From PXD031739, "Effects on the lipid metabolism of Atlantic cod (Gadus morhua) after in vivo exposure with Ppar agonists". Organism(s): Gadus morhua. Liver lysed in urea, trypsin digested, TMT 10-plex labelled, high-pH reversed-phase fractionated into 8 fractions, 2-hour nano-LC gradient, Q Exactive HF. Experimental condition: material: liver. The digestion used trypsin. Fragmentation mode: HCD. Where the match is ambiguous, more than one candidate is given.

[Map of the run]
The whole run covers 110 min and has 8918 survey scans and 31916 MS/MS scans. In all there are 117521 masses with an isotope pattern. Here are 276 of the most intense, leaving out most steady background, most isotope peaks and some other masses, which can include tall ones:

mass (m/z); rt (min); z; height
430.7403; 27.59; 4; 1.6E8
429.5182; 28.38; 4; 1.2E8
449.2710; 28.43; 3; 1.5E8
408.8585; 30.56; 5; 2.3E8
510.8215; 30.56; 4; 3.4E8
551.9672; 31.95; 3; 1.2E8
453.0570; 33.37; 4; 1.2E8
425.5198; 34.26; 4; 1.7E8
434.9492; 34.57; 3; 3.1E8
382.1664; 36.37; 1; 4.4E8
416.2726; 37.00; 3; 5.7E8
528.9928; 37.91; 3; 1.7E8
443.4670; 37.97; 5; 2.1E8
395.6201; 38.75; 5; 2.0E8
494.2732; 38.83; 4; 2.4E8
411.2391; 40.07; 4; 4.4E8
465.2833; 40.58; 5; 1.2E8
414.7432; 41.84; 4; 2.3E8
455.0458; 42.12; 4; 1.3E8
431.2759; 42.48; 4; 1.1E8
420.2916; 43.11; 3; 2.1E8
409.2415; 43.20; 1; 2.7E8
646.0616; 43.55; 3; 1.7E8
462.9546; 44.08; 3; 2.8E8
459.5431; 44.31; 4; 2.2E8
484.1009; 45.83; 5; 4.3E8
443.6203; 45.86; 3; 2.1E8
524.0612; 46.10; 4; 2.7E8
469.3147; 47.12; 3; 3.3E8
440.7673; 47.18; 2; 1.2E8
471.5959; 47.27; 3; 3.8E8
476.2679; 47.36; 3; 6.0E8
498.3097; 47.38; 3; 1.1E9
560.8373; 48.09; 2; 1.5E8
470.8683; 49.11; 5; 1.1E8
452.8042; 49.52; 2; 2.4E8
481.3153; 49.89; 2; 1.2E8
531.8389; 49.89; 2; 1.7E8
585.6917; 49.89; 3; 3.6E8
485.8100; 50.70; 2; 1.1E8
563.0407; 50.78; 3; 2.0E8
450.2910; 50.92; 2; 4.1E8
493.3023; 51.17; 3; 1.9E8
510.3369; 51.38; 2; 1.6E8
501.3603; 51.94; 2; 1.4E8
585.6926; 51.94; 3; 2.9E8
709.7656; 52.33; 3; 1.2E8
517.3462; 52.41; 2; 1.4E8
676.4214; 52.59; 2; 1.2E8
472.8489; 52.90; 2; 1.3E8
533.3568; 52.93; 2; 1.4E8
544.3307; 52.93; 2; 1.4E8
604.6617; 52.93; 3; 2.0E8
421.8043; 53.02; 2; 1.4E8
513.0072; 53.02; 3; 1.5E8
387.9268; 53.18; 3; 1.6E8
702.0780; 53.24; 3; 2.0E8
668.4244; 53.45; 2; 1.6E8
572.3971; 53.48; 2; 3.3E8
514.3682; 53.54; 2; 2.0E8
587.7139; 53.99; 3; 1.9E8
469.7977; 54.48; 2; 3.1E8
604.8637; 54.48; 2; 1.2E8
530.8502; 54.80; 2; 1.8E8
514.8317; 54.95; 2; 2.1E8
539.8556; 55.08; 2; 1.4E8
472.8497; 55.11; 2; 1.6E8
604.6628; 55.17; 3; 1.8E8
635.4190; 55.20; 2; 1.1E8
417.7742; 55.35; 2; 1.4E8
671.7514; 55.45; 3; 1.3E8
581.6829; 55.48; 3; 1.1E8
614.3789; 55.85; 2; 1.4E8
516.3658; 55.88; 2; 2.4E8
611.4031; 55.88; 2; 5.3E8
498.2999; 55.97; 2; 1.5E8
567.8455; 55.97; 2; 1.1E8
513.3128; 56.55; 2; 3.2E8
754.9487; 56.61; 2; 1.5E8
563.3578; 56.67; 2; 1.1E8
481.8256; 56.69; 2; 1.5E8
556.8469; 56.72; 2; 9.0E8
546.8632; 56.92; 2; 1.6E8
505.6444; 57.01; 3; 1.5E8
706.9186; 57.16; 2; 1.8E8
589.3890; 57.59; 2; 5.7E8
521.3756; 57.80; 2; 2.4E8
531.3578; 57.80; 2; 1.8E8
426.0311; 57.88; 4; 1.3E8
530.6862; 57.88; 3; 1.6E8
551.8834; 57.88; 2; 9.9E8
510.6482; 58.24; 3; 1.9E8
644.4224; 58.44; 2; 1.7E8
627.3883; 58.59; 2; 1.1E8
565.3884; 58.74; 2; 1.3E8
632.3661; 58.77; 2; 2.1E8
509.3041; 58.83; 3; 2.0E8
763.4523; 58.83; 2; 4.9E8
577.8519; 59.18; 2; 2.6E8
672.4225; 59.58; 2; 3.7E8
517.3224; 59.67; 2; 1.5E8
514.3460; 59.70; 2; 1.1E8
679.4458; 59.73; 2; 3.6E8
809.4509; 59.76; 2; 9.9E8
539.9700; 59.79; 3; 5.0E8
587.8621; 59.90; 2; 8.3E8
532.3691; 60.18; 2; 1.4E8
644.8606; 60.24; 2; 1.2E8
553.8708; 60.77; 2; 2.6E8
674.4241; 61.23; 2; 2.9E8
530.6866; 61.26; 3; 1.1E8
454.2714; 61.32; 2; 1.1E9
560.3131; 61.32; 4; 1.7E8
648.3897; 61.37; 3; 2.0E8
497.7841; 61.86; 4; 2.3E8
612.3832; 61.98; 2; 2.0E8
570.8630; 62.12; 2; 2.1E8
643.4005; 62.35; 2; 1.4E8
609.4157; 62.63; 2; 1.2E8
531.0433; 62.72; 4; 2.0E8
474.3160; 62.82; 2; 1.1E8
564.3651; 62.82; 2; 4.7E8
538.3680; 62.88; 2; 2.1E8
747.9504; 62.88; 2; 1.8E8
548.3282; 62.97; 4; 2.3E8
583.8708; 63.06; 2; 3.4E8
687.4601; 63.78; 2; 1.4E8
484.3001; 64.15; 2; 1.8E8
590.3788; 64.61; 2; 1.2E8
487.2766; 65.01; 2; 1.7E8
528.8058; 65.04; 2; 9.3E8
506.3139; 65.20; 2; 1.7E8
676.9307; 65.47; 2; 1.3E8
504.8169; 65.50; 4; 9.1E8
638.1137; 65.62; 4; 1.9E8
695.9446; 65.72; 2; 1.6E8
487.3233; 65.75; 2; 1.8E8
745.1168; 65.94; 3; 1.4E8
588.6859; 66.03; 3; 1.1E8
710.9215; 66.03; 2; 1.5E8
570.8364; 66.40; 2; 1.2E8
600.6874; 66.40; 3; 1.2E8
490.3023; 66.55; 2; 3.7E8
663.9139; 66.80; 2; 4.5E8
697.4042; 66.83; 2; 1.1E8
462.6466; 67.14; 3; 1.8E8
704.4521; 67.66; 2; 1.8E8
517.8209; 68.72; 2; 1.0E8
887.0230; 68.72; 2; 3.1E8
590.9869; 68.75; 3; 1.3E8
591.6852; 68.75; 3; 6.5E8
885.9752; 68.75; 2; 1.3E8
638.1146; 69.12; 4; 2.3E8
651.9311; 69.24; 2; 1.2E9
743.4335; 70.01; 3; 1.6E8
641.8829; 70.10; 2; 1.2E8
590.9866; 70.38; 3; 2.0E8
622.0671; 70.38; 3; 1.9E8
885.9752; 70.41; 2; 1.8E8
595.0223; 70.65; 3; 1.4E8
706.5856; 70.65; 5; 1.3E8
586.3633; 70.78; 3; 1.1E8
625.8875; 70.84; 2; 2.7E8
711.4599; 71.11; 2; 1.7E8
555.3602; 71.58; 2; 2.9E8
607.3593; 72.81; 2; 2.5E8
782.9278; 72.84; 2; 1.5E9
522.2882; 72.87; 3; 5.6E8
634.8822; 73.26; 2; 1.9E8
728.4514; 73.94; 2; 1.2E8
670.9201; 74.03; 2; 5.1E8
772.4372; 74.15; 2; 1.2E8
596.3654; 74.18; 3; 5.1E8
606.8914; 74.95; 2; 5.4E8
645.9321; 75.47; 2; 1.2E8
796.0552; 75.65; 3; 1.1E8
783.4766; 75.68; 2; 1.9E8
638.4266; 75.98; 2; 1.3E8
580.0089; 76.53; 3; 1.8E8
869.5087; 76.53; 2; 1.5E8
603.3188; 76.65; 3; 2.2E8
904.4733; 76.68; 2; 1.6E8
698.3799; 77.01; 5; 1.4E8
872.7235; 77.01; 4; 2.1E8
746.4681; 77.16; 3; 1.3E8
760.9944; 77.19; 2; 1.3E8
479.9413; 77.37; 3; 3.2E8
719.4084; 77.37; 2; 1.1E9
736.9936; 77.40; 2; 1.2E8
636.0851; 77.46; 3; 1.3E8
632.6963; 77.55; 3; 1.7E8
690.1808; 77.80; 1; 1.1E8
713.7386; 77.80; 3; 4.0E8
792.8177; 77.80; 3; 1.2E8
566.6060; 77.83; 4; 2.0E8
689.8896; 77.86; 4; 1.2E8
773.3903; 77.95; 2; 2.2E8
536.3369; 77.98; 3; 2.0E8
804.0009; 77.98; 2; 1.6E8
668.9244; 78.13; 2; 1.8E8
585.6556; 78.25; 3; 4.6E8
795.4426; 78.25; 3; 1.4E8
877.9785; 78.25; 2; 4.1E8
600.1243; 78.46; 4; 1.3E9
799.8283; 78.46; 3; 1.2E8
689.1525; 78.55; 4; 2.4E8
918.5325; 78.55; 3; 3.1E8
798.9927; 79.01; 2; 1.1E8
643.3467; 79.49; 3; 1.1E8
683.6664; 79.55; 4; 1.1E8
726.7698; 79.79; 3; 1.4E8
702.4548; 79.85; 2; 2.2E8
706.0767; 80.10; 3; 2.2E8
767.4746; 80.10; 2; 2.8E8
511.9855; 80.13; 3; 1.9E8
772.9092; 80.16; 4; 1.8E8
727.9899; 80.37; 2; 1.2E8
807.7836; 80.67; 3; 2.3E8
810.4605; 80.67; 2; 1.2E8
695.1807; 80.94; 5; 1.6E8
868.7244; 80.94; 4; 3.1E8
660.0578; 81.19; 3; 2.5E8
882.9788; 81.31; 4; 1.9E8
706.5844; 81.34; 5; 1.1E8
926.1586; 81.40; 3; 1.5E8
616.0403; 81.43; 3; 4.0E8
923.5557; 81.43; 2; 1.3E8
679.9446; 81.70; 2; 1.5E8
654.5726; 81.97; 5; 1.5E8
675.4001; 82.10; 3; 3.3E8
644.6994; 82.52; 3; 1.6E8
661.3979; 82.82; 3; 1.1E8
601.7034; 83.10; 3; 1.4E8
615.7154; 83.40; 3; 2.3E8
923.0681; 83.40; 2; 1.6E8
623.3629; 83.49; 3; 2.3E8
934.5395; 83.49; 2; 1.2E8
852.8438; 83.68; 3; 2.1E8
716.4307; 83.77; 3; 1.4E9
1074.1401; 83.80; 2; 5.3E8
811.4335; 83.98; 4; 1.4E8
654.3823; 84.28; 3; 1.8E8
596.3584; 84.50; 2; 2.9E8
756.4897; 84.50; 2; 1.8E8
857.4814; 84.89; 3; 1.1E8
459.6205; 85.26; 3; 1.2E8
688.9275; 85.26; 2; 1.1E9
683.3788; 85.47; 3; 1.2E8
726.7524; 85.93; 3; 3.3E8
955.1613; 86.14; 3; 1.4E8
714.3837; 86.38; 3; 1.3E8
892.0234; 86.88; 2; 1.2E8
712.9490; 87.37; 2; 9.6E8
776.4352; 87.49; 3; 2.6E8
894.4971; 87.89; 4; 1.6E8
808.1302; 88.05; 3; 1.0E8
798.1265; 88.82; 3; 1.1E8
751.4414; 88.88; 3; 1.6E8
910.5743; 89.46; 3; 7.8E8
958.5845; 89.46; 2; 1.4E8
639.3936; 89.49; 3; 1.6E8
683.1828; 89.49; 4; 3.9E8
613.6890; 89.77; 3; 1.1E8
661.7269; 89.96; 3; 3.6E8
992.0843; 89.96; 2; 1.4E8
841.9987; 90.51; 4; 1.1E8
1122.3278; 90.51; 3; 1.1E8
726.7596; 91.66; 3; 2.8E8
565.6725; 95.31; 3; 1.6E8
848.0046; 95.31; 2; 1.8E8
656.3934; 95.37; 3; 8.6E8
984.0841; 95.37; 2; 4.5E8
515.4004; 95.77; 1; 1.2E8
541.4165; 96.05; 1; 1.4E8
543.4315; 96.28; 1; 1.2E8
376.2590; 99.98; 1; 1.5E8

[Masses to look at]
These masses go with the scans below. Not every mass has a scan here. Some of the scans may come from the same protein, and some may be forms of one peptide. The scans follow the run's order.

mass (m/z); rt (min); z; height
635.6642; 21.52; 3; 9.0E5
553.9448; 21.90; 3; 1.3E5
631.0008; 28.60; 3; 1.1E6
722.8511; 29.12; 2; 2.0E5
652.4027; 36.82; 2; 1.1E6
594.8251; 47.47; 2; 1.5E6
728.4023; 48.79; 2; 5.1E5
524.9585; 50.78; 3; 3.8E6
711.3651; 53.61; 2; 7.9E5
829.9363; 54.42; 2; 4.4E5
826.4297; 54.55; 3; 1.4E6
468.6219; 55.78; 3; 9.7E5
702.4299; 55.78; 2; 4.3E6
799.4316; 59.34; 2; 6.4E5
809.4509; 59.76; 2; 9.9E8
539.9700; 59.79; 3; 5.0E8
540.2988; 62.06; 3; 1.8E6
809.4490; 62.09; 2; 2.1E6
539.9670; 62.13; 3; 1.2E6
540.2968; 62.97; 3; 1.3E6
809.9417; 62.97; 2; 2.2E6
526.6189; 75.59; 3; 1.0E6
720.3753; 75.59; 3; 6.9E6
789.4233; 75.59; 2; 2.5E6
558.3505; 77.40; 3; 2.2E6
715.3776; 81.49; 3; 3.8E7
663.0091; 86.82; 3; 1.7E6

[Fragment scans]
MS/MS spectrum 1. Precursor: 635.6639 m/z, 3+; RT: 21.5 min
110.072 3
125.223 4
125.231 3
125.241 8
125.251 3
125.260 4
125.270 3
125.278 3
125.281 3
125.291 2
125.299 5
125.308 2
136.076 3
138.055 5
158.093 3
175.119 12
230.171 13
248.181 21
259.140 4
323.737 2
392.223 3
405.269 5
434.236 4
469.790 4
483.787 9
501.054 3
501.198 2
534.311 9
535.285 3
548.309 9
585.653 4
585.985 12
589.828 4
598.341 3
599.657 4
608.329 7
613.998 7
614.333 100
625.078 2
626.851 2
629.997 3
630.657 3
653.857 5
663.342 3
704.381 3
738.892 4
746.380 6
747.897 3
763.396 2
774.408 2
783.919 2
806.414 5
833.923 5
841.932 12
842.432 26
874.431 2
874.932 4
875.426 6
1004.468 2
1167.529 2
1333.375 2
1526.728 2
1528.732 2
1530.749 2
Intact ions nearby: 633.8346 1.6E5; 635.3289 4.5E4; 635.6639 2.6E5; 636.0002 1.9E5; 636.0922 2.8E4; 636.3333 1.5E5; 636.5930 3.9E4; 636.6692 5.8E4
First choice: [+229.1629]-SK[+229.1629]YEEM[+15.9949]QTSATR [0.90]
Peak annotations:
- y1, 175.119
- y4, 434.236
- y5, 535.285
- y6, 663.342
- b4^2, 483.787
- b5^2, 548.309
- y1-NH3, 158.093
- y2-NH3, 259.140
- y7-CH4SO, 746.380
- y8-CH4SO, 875.426
- y9-CH4SO, 1004.468
- y10-CH4SO, 1167.529
- b10-H2O^2, 806.414
- p-CH4SO^3, 614.333
- immonium Y, 136.076
- whole tag, 230.171

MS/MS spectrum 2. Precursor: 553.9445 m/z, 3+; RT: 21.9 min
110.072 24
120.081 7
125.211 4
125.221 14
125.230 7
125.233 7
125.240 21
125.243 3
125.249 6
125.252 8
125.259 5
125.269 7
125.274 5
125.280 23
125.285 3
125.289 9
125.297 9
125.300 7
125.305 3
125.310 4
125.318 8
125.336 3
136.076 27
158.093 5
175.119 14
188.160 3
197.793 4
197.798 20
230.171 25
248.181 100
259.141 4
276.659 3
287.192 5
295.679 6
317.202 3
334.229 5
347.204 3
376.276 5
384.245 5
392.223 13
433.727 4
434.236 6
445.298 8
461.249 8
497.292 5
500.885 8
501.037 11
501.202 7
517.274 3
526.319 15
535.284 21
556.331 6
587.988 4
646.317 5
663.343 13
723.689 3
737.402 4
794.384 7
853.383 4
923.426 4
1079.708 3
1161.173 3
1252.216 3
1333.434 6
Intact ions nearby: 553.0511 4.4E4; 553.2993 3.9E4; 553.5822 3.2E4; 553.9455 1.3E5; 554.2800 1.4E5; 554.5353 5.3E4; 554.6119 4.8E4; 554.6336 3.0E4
Compared with scan 1, this peptide measures about 245.16 Da lighter. Recurring here: that scan's y1, y4, y5 and y6.
First choice: SK[+229.1629]YEEMQTSATR [0.99]
Peak annotations:
- y1, 175.119
- y3, 347.204
- y4, 434.236
- y5, 535.284
- y6, 663.343
- y7, 794.384
- y8, 923.426
- b2, 445.298
- b4, 737.402
- b5^2, 433.727
- y1-NH3, 158.093
- y2-NH3, 259.141
- y5-H2O, 517.274
- y6-NH3, 646.317
- b3-H2O^2, 295.679
- immonium Y, 136.076
- whole tag, 230.171

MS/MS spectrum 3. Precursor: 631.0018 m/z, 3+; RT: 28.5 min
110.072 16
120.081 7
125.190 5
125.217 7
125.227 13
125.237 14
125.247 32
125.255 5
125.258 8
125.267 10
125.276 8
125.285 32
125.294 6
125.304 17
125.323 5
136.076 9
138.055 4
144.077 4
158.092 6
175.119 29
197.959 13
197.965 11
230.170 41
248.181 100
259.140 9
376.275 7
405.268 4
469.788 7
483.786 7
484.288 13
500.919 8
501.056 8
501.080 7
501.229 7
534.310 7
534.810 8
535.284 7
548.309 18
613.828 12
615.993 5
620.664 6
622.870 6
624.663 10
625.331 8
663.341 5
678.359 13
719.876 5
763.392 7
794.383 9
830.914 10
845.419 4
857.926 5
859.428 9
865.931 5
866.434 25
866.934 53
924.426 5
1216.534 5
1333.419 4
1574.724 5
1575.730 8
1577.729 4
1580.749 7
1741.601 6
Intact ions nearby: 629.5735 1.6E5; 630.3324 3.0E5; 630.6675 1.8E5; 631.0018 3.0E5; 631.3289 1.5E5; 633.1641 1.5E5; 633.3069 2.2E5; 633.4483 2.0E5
First choice: [+229.1629]-SK[+229.1629]YEEMQTSATR with an M+2 precursor [0.90]
Peak annotations:
- y1, 175.119
- y5, 535.284
- y6, 663.341
- y7, 794.383
- b4^2, 483.786
- b5^2, 548.309
- b6^2, 613.828
- y1-NH3, 158.092
- y2-NH3, 259.140
- p-NH3^3, 624.663
- immonium Y, 136.076
- whole tag, 230.170
- b4^2 isotope, 484.288

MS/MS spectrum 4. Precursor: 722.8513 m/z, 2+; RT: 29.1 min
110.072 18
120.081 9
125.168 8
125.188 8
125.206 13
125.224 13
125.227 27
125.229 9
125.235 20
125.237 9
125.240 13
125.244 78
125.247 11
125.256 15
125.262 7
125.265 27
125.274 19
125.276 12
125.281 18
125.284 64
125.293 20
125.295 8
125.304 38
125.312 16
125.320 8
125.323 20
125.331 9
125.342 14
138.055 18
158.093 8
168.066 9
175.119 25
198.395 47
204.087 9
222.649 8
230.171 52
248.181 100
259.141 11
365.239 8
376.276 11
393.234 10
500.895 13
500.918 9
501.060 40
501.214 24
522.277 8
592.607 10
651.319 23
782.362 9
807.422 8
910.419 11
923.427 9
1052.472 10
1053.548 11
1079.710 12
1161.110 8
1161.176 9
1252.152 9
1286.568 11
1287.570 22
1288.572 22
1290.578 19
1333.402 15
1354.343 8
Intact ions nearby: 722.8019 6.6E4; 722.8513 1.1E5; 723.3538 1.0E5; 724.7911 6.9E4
Compared with scan 2, this peptide measures about 215.12 Da lighter. Recurring here: scan 2's y1 and y8. Moved by the same mass: that scan's b4 to 522.277 (b2 here).
First choice: [+229.1629]-YEEMQTSATR [0.90]
Peak annotations:
- y1, 175.119
- y8, 923.427
- y9, 1052.472
- b1, 393.234
- b2, 522.277
- b3, 651.319
- b4, 782.362
- b5, 910.419
- y1-NH3, 158.093
- y2-NH3, 259.141
- a1, 365.239
- whole tag, 230.171

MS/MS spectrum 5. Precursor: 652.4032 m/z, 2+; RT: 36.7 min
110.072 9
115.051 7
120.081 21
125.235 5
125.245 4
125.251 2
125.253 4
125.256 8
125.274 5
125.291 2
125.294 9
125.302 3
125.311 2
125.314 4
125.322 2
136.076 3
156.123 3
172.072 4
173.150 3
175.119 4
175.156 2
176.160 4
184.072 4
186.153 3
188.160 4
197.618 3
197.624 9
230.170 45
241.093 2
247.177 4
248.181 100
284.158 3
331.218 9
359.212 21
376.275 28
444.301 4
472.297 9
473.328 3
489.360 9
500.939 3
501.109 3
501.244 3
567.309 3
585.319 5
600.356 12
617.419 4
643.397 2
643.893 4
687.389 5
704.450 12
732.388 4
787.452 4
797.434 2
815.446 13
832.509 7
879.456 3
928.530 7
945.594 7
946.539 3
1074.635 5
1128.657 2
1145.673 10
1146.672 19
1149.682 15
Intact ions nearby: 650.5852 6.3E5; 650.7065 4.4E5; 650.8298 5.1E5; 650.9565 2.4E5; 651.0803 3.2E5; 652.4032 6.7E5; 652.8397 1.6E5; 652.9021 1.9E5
First choice: [+229.1629]-ELQSQIK[+229.1629] [0.99]
Peak annotations:
- y1, 376.275
- y2, 489.360
- y3, 617.419
- y4, 704.450
- y5, 832.509
- y6, 945.594
- b1, 359.212
- b2, 472.297
- b3, 600.356
- b4, 687.389
- b5, 815.446
- b6, 928.530
- b5-H2O, 797.434
- a1, 331.218
- a2, 444.301
- a5, 787.452
- p-H2O^2, 643.397
- p-NH3^2, 643.893
- whole tag, 230.170

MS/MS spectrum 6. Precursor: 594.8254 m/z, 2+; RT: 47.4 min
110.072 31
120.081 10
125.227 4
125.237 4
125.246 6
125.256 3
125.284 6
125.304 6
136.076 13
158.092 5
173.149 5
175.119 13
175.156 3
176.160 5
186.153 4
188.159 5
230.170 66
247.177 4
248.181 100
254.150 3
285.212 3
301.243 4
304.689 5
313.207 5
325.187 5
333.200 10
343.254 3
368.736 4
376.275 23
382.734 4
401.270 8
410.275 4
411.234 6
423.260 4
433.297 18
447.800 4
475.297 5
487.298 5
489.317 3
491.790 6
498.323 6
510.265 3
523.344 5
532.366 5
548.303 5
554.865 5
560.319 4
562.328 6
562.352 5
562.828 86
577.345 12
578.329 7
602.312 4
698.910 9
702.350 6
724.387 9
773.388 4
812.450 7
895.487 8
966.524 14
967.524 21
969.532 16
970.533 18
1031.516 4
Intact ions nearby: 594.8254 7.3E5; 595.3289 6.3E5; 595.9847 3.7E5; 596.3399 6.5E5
First choice: [+229.1629]-DLEDALQR [0.30]
Peak annotations:
- y1, 175.119
- y4, 487.298
- b4, 702.350
- b5, 773.388
- y1-NH3, 158.092
- whole tag, 230.170

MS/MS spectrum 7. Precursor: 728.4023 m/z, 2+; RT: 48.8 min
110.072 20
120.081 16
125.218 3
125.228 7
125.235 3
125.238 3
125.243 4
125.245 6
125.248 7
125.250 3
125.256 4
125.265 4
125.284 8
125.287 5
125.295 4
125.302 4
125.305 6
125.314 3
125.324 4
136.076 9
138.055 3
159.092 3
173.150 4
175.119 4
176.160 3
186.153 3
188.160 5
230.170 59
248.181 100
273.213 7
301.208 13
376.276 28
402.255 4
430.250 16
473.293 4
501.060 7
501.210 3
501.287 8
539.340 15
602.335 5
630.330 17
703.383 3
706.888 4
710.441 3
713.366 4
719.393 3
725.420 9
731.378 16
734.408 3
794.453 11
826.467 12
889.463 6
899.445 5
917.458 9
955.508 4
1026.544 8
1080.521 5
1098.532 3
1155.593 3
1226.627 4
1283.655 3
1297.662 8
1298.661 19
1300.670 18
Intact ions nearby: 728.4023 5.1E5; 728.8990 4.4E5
First choice: [+229.1629]-AEAETWYK[+229.1629] [0.90]
Peak annotations:
- y1, 376.276
- y2, 539.340
- y3, 725.420
- y4, 826.467
- y5, 955.508
- y6, 1026.544
- y7, 1155.593
- b1, 301.208
- b2, 430.250
- b3, 501.287
- b4, 630.330
- b5, 731.378
- b6, 917.458
- b7, 1080.521
- b5-H2O, 713.366
- b6-H2O, 899.445
- a1, 273.213
- a2, 402.255
- a3, 473.293
- a4, 602.335
- a5, 703.383
- a6, 889.463
- p-H2O^2, 719.393
- immonium Y, 136.076
- immonium W, 159.092
- whole tag, 230.170

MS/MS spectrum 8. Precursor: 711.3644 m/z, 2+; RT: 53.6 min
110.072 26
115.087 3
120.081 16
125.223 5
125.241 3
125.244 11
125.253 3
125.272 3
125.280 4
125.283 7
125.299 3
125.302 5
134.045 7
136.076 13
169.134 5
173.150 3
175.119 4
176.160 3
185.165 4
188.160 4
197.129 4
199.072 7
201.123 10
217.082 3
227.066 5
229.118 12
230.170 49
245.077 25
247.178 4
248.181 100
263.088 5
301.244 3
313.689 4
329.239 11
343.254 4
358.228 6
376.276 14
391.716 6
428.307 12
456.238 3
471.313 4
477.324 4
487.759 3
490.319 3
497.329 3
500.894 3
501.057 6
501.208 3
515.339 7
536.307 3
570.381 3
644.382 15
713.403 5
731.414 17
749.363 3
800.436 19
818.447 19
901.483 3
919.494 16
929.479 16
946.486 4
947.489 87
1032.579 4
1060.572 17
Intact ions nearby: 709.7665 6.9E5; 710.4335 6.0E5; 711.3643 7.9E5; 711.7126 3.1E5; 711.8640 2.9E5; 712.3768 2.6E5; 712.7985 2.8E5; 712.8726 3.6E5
First choice: [+229.1629]-VVSESSEIVED [0.99]
Peak annotations:
- y1, 134.045
- y2, 263.088
- b1, 329.239
- b2, 428.307
- b3, 515.339
- b4, 644.382
- b5, 731.414
- b6, 818.447
- b7, 947.489
- b8, 1060.572
- y2-H2O, 245.077
- b3-H2O, 497.329
- b5-H2O, 713.403
- b6-H2O, 800.436
- b7-H2O, 929.479
- a1, 301.244
- a7, 919.494
- a8, 1032.579
- whole tag, 230.170

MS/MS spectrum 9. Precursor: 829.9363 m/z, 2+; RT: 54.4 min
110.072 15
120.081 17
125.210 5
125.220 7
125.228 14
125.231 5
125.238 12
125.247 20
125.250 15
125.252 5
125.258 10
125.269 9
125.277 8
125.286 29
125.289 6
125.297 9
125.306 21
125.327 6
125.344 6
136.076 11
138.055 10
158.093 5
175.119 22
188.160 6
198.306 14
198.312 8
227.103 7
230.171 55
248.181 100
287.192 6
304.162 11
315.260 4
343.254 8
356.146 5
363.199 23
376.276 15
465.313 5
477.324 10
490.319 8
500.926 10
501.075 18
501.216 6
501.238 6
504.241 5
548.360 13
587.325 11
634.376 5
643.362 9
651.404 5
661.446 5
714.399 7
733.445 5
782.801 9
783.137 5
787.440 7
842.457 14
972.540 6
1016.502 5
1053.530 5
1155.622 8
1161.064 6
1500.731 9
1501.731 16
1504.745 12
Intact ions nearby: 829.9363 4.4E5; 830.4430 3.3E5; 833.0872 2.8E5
First choice: [+229.1629]-GNLEAQIAEAEER [0.90]
Peak annotations:
- y1, 175.119
- y2, 304.162
- y4, 504.241
- y9, 1016.502
- b1, 287.192
- b4, 643.362
- b5, 714.399
- b6, 842.457
- b9, 1155.622
- y1-NH3, 158.093
- whole tag, 230.171

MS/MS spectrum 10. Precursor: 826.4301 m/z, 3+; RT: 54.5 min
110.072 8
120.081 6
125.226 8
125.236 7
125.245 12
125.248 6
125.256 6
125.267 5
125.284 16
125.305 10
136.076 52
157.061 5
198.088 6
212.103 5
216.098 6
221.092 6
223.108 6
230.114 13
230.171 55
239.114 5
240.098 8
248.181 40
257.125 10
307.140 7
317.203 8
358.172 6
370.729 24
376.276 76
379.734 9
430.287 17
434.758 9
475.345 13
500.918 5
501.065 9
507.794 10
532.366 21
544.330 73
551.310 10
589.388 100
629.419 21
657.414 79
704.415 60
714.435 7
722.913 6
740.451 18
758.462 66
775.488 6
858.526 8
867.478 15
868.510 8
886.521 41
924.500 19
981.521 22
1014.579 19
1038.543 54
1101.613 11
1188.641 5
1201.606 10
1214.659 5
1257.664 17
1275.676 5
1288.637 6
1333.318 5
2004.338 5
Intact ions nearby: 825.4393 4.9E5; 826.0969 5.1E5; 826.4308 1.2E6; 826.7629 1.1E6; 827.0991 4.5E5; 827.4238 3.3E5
First choice: [+229.1629]-SINITQQSSSYGGGYDGGVK[+229.1629] with an M+1 precursor [0.99]
Peak annotations:
- y1, 376.276
- y2, 475.345
- y3, 532.366
- y4, 589.388
- y5, 704.415
- y6, 867.478
- y7, 924.500
- y8, 981.521
- y9, 1038.543
- y10, 1201.606
- y11, 1288.637
- b1, 317.203
- b2, 430.287
- b3, 544.330
- b4, 657.414
- b5, 758.462
- b6, 886.521
- b7, 1014.579
- b8, 1101.613
- b9, 1188.641
- b10, 1275.676
- b5-H2O, 740.451
- b6-H2O, 868.510
- b10-H2O, 1257.664
- a4, 629.419
- a6, 858.526
- int(QS-H2O), 198.088
- int(TQ-H2O), 212.103
- int(QS), 216.098
- int(YG), 221.092
- int(TQ), 230.114
- int(QQ), 257.125
- int(TQQ), 358.172
- immonium Y, 136.076
- whole tag, 230.171

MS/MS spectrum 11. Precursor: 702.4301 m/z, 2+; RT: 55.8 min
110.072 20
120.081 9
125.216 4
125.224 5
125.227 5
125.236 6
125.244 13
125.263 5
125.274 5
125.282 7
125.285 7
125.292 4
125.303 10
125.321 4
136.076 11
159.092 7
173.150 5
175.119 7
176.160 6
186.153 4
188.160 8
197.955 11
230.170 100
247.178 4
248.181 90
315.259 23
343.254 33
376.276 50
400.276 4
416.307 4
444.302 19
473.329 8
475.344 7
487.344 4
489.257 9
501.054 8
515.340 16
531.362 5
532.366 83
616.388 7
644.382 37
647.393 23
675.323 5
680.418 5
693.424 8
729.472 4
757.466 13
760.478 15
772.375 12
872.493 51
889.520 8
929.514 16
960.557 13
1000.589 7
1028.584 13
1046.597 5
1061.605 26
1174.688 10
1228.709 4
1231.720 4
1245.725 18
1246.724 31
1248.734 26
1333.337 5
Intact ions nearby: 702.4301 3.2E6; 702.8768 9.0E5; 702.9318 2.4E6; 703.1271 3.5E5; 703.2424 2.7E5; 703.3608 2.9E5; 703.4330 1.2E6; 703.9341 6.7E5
First choice: [+229.1629]-LTAEIDGVK[+229.1629] [0.99]
Peak annotations:
- y1, 376.276
- y2, 475.344
- y3, 532.366
- y4, 647.393
- y5, 760.478
- y6, 889.520
- y7, 960.557
- y8, 1061.605
- b1, 343.254
- b2, 444.302
- b3, 515.340
- b4, 644.382
- b5, 757.466
- b6, 872.493
- b7, 929.514
- b8, 1028.584
- a1, 315.259
- a2, 416.307
- a3, 487.344
- a4, 616.388
- a5, 729.472
- a8, 1000.589
- p-H2O^2, 693.424
- whole tag, 230.170

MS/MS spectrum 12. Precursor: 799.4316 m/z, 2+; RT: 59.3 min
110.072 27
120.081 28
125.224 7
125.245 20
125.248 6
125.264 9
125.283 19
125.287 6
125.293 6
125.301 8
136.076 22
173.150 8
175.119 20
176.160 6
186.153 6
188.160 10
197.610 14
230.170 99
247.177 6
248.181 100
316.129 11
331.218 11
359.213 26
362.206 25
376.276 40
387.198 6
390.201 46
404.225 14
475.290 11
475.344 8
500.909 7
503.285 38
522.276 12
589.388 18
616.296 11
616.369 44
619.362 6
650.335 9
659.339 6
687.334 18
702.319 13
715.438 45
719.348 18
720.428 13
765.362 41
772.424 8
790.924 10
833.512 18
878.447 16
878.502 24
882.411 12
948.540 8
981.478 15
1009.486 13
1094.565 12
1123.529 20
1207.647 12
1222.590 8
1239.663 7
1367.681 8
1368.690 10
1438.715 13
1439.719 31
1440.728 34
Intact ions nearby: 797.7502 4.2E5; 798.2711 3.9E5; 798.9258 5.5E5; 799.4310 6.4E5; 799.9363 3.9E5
First choice: [+229.1629]-EYQDLMNVK[+229.1629] [0.90]
Peak annotations:
- y1, 376.276
- y2, 475.344
- y3, 589.388
- y4, 720.428
- y5, 833.512
- y6, 948.540
- y8, 1239.663
- b1, 359.213
- b2, 522.276
- b3, 650.335
- b4, 765.362
- b5, 878.447
- b6, 1009.486
- b7, 1123.529
- b8, 1222.590
- a1, 331.218
- p-NH3^2, 790.924
- immonium Y, 136.076
- whole tag, 230.170

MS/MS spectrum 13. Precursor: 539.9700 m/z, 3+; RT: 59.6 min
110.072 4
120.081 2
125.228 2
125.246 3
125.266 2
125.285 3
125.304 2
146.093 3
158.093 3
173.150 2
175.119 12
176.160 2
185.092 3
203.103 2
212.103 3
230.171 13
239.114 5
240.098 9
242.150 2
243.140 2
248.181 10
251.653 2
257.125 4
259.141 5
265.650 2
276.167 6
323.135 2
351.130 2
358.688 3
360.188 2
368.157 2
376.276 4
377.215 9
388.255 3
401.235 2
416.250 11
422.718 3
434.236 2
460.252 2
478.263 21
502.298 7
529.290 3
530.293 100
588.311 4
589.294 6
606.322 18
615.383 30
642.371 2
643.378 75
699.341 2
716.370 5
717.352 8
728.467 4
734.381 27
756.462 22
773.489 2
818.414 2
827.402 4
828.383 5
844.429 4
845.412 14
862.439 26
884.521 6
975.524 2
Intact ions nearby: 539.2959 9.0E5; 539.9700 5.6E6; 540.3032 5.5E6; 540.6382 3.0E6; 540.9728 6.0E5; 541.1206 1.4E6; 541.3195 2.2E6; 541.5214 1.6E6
First choice: [+229.1629]-WNLLQQQTTTR [0.99]
Peak annotations:
- y1, 175.119
- y2, 276.167
- y3, 377.215
- y4, 478.263
- y5, 606.322
- y6, 734.381
- y7, 862.439
- y8, 975.524
- b1, 416.250
- b2, 530.293
- b3, 643.378
- b4, 756.462
- b5, 884.521
- y1-NH3, 158.093
- y2-NH3, 259.141
- y3-NH3, 360.188
- y4-H2O, 460.252
- y5-H2O, 588.311
- y5-NH3, 589.294
- y6-H2O, 716.370
- y6-NH3, 717.352
- y6-H2O^2, 358.688
- y7-H2O, 844.429
- y7-NH3, 845.412
- y7-H2O^2, 422.718
- a1, 388.255
- a2, 502.298
- a3, 615.383
- a4, 728.467
- int(TT-H2O), 185.092
- int(TT), 203.103
- int(LQ), 242.150
- int(QQ), 257.125
- whole tag, 230.171

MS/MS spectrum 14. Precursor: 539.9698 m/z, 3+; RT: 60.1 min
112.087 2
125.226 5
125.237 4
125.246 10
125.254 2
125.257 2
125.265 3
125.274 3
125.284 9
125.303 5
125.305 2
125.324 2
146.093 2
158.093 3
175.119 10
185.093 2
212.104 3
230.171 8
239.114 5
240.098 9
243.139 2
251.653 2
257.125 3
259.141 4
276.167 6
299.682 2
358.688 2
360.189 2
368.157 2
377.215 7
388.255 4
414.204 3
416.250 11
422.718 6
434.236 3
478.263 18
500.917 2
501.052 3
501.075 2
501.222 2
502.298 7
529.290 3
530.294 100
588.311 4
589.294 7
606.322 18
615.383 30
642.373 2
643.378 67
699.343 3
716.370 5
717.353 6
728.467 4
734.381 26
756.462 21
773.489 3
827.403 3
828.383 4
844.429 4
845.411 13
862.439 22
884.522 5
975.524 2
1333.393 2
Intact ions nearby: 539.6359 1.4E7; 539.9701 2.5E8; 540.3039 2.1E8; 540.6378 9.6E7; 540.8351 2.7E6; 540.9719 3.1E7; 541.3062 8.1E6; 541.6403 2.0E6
Same precursor as scan 13. The peaks in common include that scan's y1, y2, y3, y4, y5, y6, y7 and y8.
First choice: [+229.1629]-WNLLQQQTTTR [0.99]
Peak annotations:
- y1, 175.119
- y2, 276.167
- y3, 377.215
- y4, 478.263
- y5, 606.322
- y6, 734.381
- y7, 862.439
- y8, 975.524
- b1, 416.250
- b2, 530.294
- b3, 643.378
- b4, 756.462
- b5, 884.522
- y1-NH3, 158.093
- y2-NH3, 259.141
- y3-NH3, 360.189
- y5-H2O, 588.311
- y5-NH3, 589.294
- y6-H2O, 716.370
- y6-NH3, 717.353
- y6-H2O^2, 358.688
- y7-H2O, 844.429
- y7-NH3, 845.411
- y7-H2O^2, 422.718
- a1, 388.255
- a2, 502.298
- a3, 615.383
- a4, 728.467
- int(QQ), 257.125
- immonium R-NH3, 112.087
- whole tag, 230.171

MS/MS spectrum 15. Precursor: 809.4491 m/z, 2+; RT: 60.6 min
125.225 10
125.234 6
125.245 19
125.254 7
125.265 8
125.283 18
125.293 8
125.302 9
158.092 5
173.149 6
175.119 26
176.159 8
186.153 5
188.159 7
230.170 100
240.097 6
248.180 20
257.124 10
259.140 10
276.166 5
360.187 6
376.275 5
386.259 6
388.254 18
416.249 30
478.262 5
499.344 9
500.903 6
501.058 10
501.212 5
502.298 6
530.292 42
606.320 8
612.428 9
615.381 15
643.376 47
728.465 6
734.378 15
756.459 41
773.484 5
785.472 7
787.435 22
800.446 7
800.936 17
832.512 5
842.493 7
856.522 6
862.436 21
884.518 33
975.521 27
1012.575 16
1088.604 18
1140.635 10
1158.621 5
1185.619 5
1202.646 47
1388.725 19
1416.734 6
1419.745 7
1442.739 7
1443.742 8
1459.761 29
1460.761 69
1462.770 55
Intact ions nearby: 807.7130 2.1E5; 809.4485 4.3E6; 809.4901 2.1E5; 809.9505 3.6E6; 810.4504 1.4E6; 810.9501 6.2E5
Same neutral mass as scan 14, in a different charge state and at about the same time. Recurring here: scan 14's b5, y1, y2, y4, y5, y6, y7 and y8.
First choice: [+229.1629]-WNLLQQQTTTR [0.99]
Peak annotations:
- y1, 175.119
- y2, 276.166
- y4, 478.262
- y5, 606.320
- y6, 734.378
- y7, 862.436
- y8, 975.521
- y9, 1088.604
- y10, 1202.646
- b1, 416.249
- b2, 530.292
- b3, 643.376
- b4, 756.459
- b5, 884.518
- b6, 1012.575
- b7, 1140.635
- y1-NH3, 158.092
- y2-NH3, 259.140
- y3-NH3, 360.187
- y10-NH3, 1185.619
- a1, 388.254
- a2, 502.298
- a3, 615.381
- a4, 728.465
- a5, 856.522
- p-H2O^2, 800.446
- p-NH3^2, 800.936
- int(QQ), 257.124
- whole tag, 230.170

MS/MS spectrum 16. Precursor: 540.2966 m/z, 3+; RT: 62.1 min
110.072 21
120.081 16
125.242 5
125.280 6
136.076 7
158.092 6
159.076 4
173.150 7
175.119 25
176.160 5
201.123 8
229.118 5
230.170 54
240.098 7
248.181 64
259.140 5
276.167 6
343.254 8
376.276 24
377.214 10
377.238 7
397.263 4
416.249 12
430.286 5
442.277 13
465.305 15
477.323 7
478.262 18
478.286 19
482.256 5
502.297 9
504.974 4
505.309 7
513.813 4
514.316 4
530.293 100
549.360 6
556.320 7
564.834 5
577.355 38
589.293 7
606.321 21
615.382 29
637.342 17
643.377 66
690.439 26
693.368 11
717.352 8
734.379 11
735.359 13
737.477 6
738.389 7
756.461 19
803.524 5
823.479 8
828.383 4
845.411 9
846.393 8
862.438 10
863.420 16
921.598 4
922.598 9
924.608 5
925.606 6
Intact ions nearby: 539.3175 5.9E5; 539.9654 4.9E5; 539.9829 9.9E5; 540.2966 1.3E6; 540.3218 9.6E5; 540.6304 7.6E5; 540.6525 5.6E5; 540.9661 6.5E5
Compared with scan 13, this peptide measures about 0.98 Da heavier. The peaks in common include that scan's b2, b3, b4, y1, y2, y3, y4 and y5. Moved by the same mass: scan 13's y6 to 735.359, y7 to 863.420.
First choice: [+229.1629]-WNLLQQ[+0.9840]QTTTR [0.65] / [+229.1629]-WNLLQ[+0.9840]QQTTTR [0.30]
Localization is not certain.
Peak annotations for the leading candidate:
- y1, 175.119
- y2, 276.167
- y3, 377.214
- y4, 478.262
- y5, 606.321
- y6, 735.359
- y7, 863.420
- b1, 416.249
- b2, 530.293
- b3, 643.377
- b4, 756.461
- y1-NH3, 158.092
- y2-NH3, 259.140
- y5-NH3, 589.293
- y6-H2O, 717.352
- y7-H2O, 845.411
- y7-NH3, 846.393
- a2, 502.297
- a3, 615.382
- whole tag, 230.170

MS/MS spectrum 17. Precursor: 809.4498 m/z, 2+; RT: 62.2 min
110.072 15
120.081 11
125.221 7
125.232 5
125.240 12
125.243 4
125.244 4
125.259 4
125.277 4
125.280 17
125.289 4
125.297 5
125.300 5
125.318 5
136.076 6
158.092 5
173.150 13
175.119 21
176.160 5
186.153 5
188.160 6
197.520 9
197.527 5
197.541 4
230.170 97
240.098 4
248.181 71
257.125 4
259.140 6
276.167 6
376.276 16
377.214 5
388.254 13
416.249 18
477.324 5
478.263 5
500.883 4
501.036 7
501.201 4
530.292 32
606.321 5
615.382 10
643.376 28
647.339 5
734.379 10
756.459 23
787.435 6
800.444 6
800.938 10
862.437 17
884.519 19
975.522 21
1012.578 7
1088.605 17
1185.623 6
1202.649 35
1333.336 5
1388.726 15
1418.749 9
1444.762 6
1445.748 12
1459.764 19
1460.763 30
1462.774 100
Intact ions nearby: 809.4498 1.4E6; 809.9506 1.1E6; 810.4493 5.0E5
The same precursor as scan 15, but 2 min later. Shared peaks include that scan's y2, y4, y5, y6, y7, y8, y9 and y10.
First choice: [+229.1629]-WNLLQQQTTTR [0.99]
Peak annotations:
- y1, 175.119
- y2, 276.167
- y3, 377.214
- y4, 478.263
- y5, 606.321
- y6, 734.379
- y7, 862.437
- y8, 975.522
- y9, 1088.605
- y10, 1202.649
- b1, 416.249
- b2, 530.292
- b3, 643.376
- b4, 756.459
- b5, 884.519
- b6, 1012.578
- y1-NH3, 158.092
- y2-NH3, 259.140
- y10-NH3, 1185.623
- a1, 388.254
- a3, 615.382
- p-H2O^2, 800.444
- p-NH3^2, 800.938
- whole tag, 230.170

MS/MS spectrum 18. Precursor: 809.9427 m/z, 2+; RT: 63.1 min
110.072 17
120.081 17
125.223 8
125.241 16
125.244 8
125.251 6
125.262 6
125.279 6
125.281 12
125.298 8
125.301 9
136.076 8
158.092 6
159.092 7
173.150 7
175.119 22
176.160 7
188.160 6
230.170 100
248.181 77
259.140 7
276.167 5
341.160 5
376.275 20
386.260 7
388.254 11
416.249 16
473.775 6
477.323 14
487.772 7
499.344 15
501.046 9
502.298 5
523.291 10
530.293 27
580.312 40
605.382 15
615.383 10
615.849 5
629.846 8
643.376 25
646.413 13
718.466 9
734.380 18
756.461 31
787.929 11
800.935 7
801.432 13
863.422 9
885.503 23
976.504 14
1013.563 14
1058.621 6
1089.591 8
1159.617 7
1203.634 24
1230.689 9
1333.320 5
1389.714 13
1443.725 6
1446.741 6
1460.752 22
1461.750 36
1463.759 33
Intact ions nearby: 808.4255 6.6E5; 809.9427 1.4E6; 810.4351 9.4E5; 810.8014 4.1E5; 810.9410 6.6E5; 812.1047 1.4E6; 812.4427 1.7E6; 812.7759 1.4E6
Against scan 13, this peptide measures about 0.98 Da heavier. Shared peaks include scan 13's b1, b2, b3, b4, y1, y2 and y6. Moved by the same mass: that scan's b5 to 885.503, y7 to 863.422, y8 to 976.504.
First choice: [+229.1629]-WNLLQ[+0.9840]QQTTTR [0.99]
Peak annotations:
- y1, 175.119
- y2, 276.167
- y6, 734.380
- y7, 863.422
- y8, 976.504
- y9, 1089.591
- y10, 1203.634
- b1, 416.249
- b2, 530.293
- b3, 643.376
- b4, 756.461
- b5, 885.503
- b6, 1013.563
- y1-NH3, 158.092
- y2-NH3, 259.140
- a1, 388.254
- a2, 502.298
- a3, 615.383
- p-H2O^2, 800.935
- p-NH3^2, 801.432
- immonium W, 159.092
- whole tag, 230.170

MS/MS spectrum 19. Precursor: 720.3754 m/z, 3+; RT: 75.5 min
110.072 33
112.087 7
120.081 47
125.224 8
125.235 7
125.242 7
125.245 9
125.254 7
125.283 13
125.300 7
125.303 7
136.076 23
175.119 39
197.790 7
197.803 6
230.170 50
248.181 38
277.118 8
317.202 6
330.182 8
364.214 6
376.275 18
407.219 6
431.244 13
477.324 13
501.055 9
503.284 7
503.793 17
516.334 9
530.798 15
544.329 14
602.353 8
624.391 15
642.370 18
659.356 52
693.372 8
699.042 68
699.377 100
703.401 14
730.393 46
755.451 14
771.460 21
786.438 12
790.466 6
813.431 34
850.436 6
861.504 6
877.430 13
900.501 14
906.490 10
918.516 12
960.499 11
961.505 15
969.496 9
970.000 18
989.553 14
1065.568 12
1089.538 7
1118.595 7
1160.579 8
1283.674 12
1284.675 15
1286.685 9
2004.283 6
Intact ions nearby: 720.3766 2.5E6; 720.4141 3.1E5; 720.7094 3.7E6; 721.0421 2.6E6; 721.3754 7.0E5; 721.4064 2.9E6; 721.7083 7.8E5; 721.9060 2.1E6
First choice: [+229.1629]-SNIDAM[+15.9949]FEAYITNLRR [0.99]
Peak annotations:
- y1, 175.119
- y8^2, 503.793
- b1, 317.202
- b2, 431.244
- b3, 544.329
- b4, 659.356
- b5, 730.393
- b6, 877.430
- y5-NH3, 642.370
- y6-NH3, 755.451
- y7-NH3, 918.516
- y8-NH3, 989.553
- y9-NH3, 1118.595
- b6-CH4SO, 813.431
- b7-CH4SO, 960.499
- b8-CH4SO, 1089.538
- b9-CH4SO, 1160.579
- a3, 516.334
- p-CH4SO^3, 699.042
- immonium R-NH3, 112.087
- immonium F, 120.081
- immonium Y, 136.076
- whole tag, 230.170
- p-CH4SO^3 isotope, 699.377

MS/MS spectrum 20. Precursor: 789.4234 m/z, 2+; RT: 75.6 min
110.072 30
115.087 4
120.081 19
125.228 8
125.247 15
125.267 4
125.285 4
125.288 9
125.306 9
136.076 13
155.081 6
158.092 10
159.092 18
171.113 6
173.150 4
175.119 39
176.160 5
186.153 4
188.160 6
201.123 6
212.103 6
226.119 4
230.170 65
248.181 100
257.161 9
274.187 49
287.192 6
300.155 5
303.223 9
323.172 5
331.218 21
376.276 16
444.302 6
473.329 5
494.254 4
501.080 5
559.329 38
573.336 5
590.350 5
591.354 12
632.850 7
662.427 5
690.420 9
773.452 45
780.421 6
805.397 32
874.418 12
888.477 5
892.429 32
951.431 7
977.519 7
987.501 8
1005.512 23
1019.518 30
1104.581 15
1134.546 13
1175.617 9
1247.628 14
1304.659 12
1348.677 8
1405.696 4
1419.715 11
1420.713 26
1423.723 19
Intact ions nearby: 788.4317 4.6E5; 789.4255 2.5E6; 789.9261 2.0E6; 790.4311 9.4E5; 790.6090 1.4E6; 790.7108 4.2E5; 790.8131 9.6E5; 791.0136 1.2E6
First choice: [+229.1629]-TLDMDSIVAEVR [0.99]
Peak annotations:
- y1, 175.119
- y2, 274.187
- y5, 573.336
- y7, 773.452
- y8, 888.477
- y9, 1019.518
- y10, 1134.546
- y11, 1247.628
- b1, 331.218
- b2, 444.302
- b3, 559.329
- b5, 805.397
- b6, 892.429
- b7, 1005.512
- b8, 1104.581
- b9, 1175.617
- b10, 1304.659
- y1-NH3, 158.092
- y2-NH3, 257.161
- b6-H2O, 874.418
- b7-H2O, 987.501
- a1, 303.223
- a7, 977.519
- p-H2O^2, 780.421
- int(VA), 171.113
- int(SI), 201.123
- int(VAE), 300.155
- whole tag, 230.170

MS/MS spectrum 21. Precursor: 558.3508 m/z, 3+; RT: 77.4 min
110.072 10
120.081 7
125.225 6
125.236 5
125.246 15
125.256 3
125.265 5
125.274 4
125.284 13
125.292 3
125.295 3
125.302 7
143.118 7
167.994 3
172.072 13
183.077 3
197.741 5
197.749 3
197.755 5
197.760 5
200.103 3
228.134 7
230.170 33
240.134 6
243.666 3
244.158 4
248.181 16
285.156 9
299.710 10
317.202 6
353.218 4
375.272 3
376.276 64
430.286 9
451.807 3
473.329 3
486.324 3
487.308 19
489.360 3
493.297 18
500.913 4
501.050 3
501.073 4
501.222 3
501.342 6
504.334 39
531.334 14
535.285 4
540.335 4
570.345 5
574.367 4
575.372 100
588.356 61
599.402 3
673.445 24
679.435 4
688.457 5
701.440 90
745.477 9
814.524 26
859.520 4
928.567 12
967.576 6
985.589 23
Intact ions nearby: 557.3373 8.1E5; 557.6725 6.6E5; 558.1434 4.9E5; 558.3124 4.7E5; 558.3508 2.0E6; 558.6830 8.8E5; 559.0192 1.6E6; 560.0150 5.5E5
First choice: [+229.1629]-SLTGLLNGIAQK[+229.1629] [0.99]
Peak annotations:
- y1, 376.276
- y2, 504.334
- y3, 575.372
- y4, 688.457
- y5, 745.477
- y6, 859.520
- b1, 317.202
- b2, 430.286
- b3, 531.334
- b4, 588.356
- b5, 701.440
- b6, 814.524
- b7, 928.567
- b8, 985.589
- y2-H2O, 486.324
- y2-NH3, 487.308
- y2-NH3^2, 244.158
- b4-H2O, 570.345
- b8-H2O, 967.576
- a5, 673.445
- int(NG), 172.072
- int(AQ), 200.103
- int(LN), 228.134
- int(LNG), 285.156
- whole tag, 230.170

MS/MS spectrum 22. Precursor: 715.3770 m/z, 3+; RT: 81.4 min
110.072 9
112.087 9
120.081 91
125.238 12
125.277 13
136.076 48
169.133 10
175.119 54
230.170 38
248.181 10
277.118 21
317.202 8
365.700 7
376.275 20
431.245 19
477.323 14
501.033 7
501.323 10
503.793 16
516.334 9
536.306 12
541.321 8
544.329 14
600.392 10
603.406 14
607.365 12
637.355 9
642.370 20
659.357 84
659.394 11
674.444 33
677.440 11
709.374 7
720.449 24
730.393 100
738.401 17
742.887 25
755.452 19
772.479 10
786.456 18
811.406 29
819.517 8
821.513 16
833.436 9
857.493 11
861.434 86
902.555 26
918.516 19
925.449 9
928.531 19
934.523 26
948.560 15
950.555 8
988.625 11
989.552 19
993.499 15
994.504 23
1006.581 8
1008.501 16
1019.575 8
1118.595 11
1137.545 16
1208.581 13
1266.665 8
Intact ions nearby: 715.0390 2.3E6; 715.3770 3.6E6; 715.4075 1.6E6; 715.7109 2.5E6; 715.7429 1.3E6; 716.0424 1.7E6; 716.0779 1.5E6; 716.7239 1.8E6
First choice: [+229.1629]-SNIDAMFEAYITNLRR with an M+1 precursor [0.99]
Peak annotations:
- y1, 175.119
- y5, 659.394
- y6, 772.479
- y8, 1006.581
- y8^2, 503.793
- y12^2, 742.887
- b1, 317.202
- b2, 431.245
- b3, 544.329
- b4, 659.357
- b5, 730.393
- b6, 861.434
- b7, 1008.501
- b8, 1137.545
- b9, 1208.581
- y4-NH3, 541.321
- y5-NH3, 642.370
- y6-NH3, 755.452
- y7-NH3, 918.516
- y8-NH3, 989.552
- y9-NH3, 1118.595
- a3, 516.334
- a6, 833.436
- p-NH3^3, 709.374
- int(FE), 277.118
- immonium R-NH3, 112.087
- immonium F, 120.081
- immonium Y, 136.076
- whole tag, 230.170

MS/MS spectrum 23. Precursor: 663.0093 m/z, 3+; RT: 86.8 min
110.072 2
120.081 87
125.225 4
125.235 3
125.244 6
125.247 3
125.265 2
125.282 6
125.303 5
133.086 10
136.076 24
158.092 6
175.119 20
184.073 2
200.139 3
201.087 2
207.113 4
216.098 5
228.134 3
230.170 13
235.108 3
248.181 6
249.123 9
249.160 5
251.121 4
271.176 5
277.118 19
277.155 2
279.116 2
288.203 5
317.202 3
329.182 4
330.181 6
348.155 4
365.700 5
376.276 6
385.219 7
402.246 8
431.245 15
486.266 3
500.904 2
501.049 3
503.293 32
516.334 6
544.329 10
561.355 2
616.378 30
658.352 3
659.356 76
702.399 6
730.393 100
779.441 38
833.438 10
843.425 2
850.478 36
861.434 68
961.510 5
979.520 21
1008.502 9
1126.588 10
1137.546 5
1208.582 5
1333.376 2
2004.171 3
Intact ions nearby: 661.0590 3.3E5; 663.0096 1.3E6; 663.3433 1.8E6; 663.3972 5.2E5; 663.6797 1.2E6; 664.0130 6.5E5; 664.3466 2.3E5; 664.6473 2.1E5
Against scan 19, the neutral mass is about 172.10 Da lighter. The peaks in common include that scan's b1, b2, b3, b4, b5 and y1.
First choice: [+229.1629]-SNIDAMFEAYITNLR [0.99]
Peak annotations:
- y1, 175.119
- y2, 288.203
- y3, 402.246
- y4, 503.293
- y5, 616.378
- y6, 779.441
- y7, 850.478
- y8, 979.520
- y9, 1126.588
- b1, 317.202
- b2, 431.245
- b3, 544.329
- b4, 659.356
- b5, 730.393
- b6, 861.434
- b7, 1008.502
- b8, 1137.546
- b9, 1208.582
- y1-NH3, 158.092
- y2-NH3, 271.176
- y3-NH3, 385.219
- y4-NH3, 486.266
- y8-H2O, 961.510
- b6-H2O, 843.425
- a3, 516.334
- a5, 702.399
- a6, 833.438
- int(NI-CO), 200.139
- int(EA), 201.087
- int(AY-CO), 207.113
- int(TN), 216.098
- int(NI), 228.134
- int(AY), 235.108
- int(FE-CO), 249.123
- int(YI-CO), 249.160
- int(MF-CO), 251.121
- int(FE), 277.118
- int(YI), 277.155
- int(MF), 279.116
- int(ITN), 329.182
- int(FEA), 348.155
- immonium F, 120.081
- immonium Y, 136.076
- whole tag, 230.170

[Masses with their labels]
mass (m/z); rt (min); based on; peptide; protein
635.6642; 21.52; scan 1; [+229.1629]-SK[+229.1629]YEEM[+15.9949]QTSATR; Keratin 8 (A0A8C4YSX2) (or a close relative)
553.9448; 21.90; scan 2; SK[+229.1629]YEEMQTSATR; Keratin 8 (A0A8C4YSX2) (or a close relative)
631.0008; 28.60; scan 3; [+229.1629]-SK[+229.1629]YEEMQTSATR with an M+2 precursor; Keratin 8 (A0A8C4YSX2) (or a close relative)
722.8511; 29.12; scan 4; [+229.1629]-YEEMQTSATR; Keratin 8 (A0A8C4YSX2) (or a close relative)
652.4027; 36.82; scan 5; [+229.1629]-ELQSQIK[+229.1629]; Keratin 8 (A0A8C4YSX2) (or a close relative)
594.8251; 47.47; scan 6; [+229.1629]-DLEDALQR (only a guess); Keratin 8 (A0A8C4YSX2) (or a close relative), if the peptide is right
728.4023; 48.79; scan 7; [+229.1629]-AEAETWYK[+229.1629]; Keratin 8 (A0A8C4YSX2) (or a close relative)
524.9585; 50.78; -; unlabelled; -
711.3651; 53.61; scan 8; [+229.1629]-VVSESSEIVED; Keratin 8 (A0A8C4YSX2) (or a close relative)
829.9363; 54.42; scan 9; [+229.1629]-GNLEAQIAEAEER; Keratin 8 (A0A8C4YSX2) (or a close relative)
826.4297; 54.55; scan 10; [+229.1629]-SINITQQSSSYGGGYDGGVK[+229.1629] with an M+1 precursor; Keratin 8 (A0A8C4YSX2) (or a close relative)
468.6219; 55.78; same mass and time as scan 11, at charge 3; [+229.1629]-LTAEIDGVK[+229.1629]; Keratin 8 (A0A8C4YSX2) (or a close relative)
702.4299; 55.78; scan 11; [+229.1629]-LTAEIDGVK[+229.1629]; Keratin 8 (A0A8C4YSX2) (or a close relative)
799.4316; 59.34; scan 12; [+229.1629]-EYQDLMNVK[+229.1629]; Keratin 8 (A0A8C4YSX2) (or a close relative)
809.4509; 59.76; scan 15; [+229.1629]-WNLLQQQTTTR; Keratin 8 (A0A8C4YSX2) (or a close relative)
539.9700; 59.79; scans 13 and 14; [+229.1629]-WNLLQQQTTTR; Keratin 8 (A0A8C4YSX2) (or a close relative)
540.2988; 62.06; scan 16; [+229.1629]-WNLLQQ[+0.9840]QTTTR (site uncertain); Keratin 8 (A0A8C4YSX2) (or a close relative)
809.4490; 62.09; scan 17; [+229.1629]-WNLLQQQTTTR; Keratin 8 (A0A8C4YSX2) (or a close relative)
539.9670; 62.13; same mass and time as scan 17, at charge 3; [+229.1629]-WNLLQQQTTTR; Keratin 8 (A0A8C4YSX2) (or a close relative)
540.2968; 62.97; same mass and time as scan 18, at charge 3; [+229.1629]-WNLLQ[+0.9840]QQTTTR; Keratin 8 (A0A8C4YSX2) (or a close relative)
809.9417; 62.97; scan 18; [+229.1629]-WNLLQ[+0.9840]QQTTTR; Keratin 8 (A0A8C4YSX2) (or a close relative)
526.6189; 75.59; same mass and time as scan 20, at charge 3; [+229.1629]-TLDMDSIVAEVR; Keratin 8 (A0A8C4YSX2) (or a close relative)
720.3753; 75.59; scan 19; [+229.1629]-SNIDAM[+15.9949]FEAYITNLRR; Keratin 8 (A0A8C4YSX2) (or a close relative)
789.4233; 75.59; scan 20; [+229.1629]-TLDMDSIVAEVR; Keratin 8 (A0A8C4YSX2) (or a close relative)
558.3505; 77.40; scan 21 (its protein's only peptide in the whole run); [+229.1629]-SLTGLLNGIAQK[+229.1629]; commd1 (rests on one peptide)
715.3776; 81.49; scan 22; [+229.1629]-SNIDAMFEAYITNLRR with an M+1 precursor; Keratin 8 (A0A8C4YSX2) (or a close relative)
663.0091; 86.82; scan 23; [+229.1629]-SNIDAMFEAYITNLR; Keratin 8 (A0A8C4YSX2) (or a close relative)

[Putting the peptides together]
- Scans 1, 2, 3, 4, 5, 7, 8, 9, 10, 11, 12, 13, 14, 15, 16, 17, 18, 19, 20, 22 and 23: 13 peptides of Keratin 8 (A0A8C4YSX2). These scans cover residues 299-325, 410-416, 429-440, 452-471, 493-501, 505-517, 549-557, 584-603 and 689-699 of its 699 residues. Scan 6 may belong here too.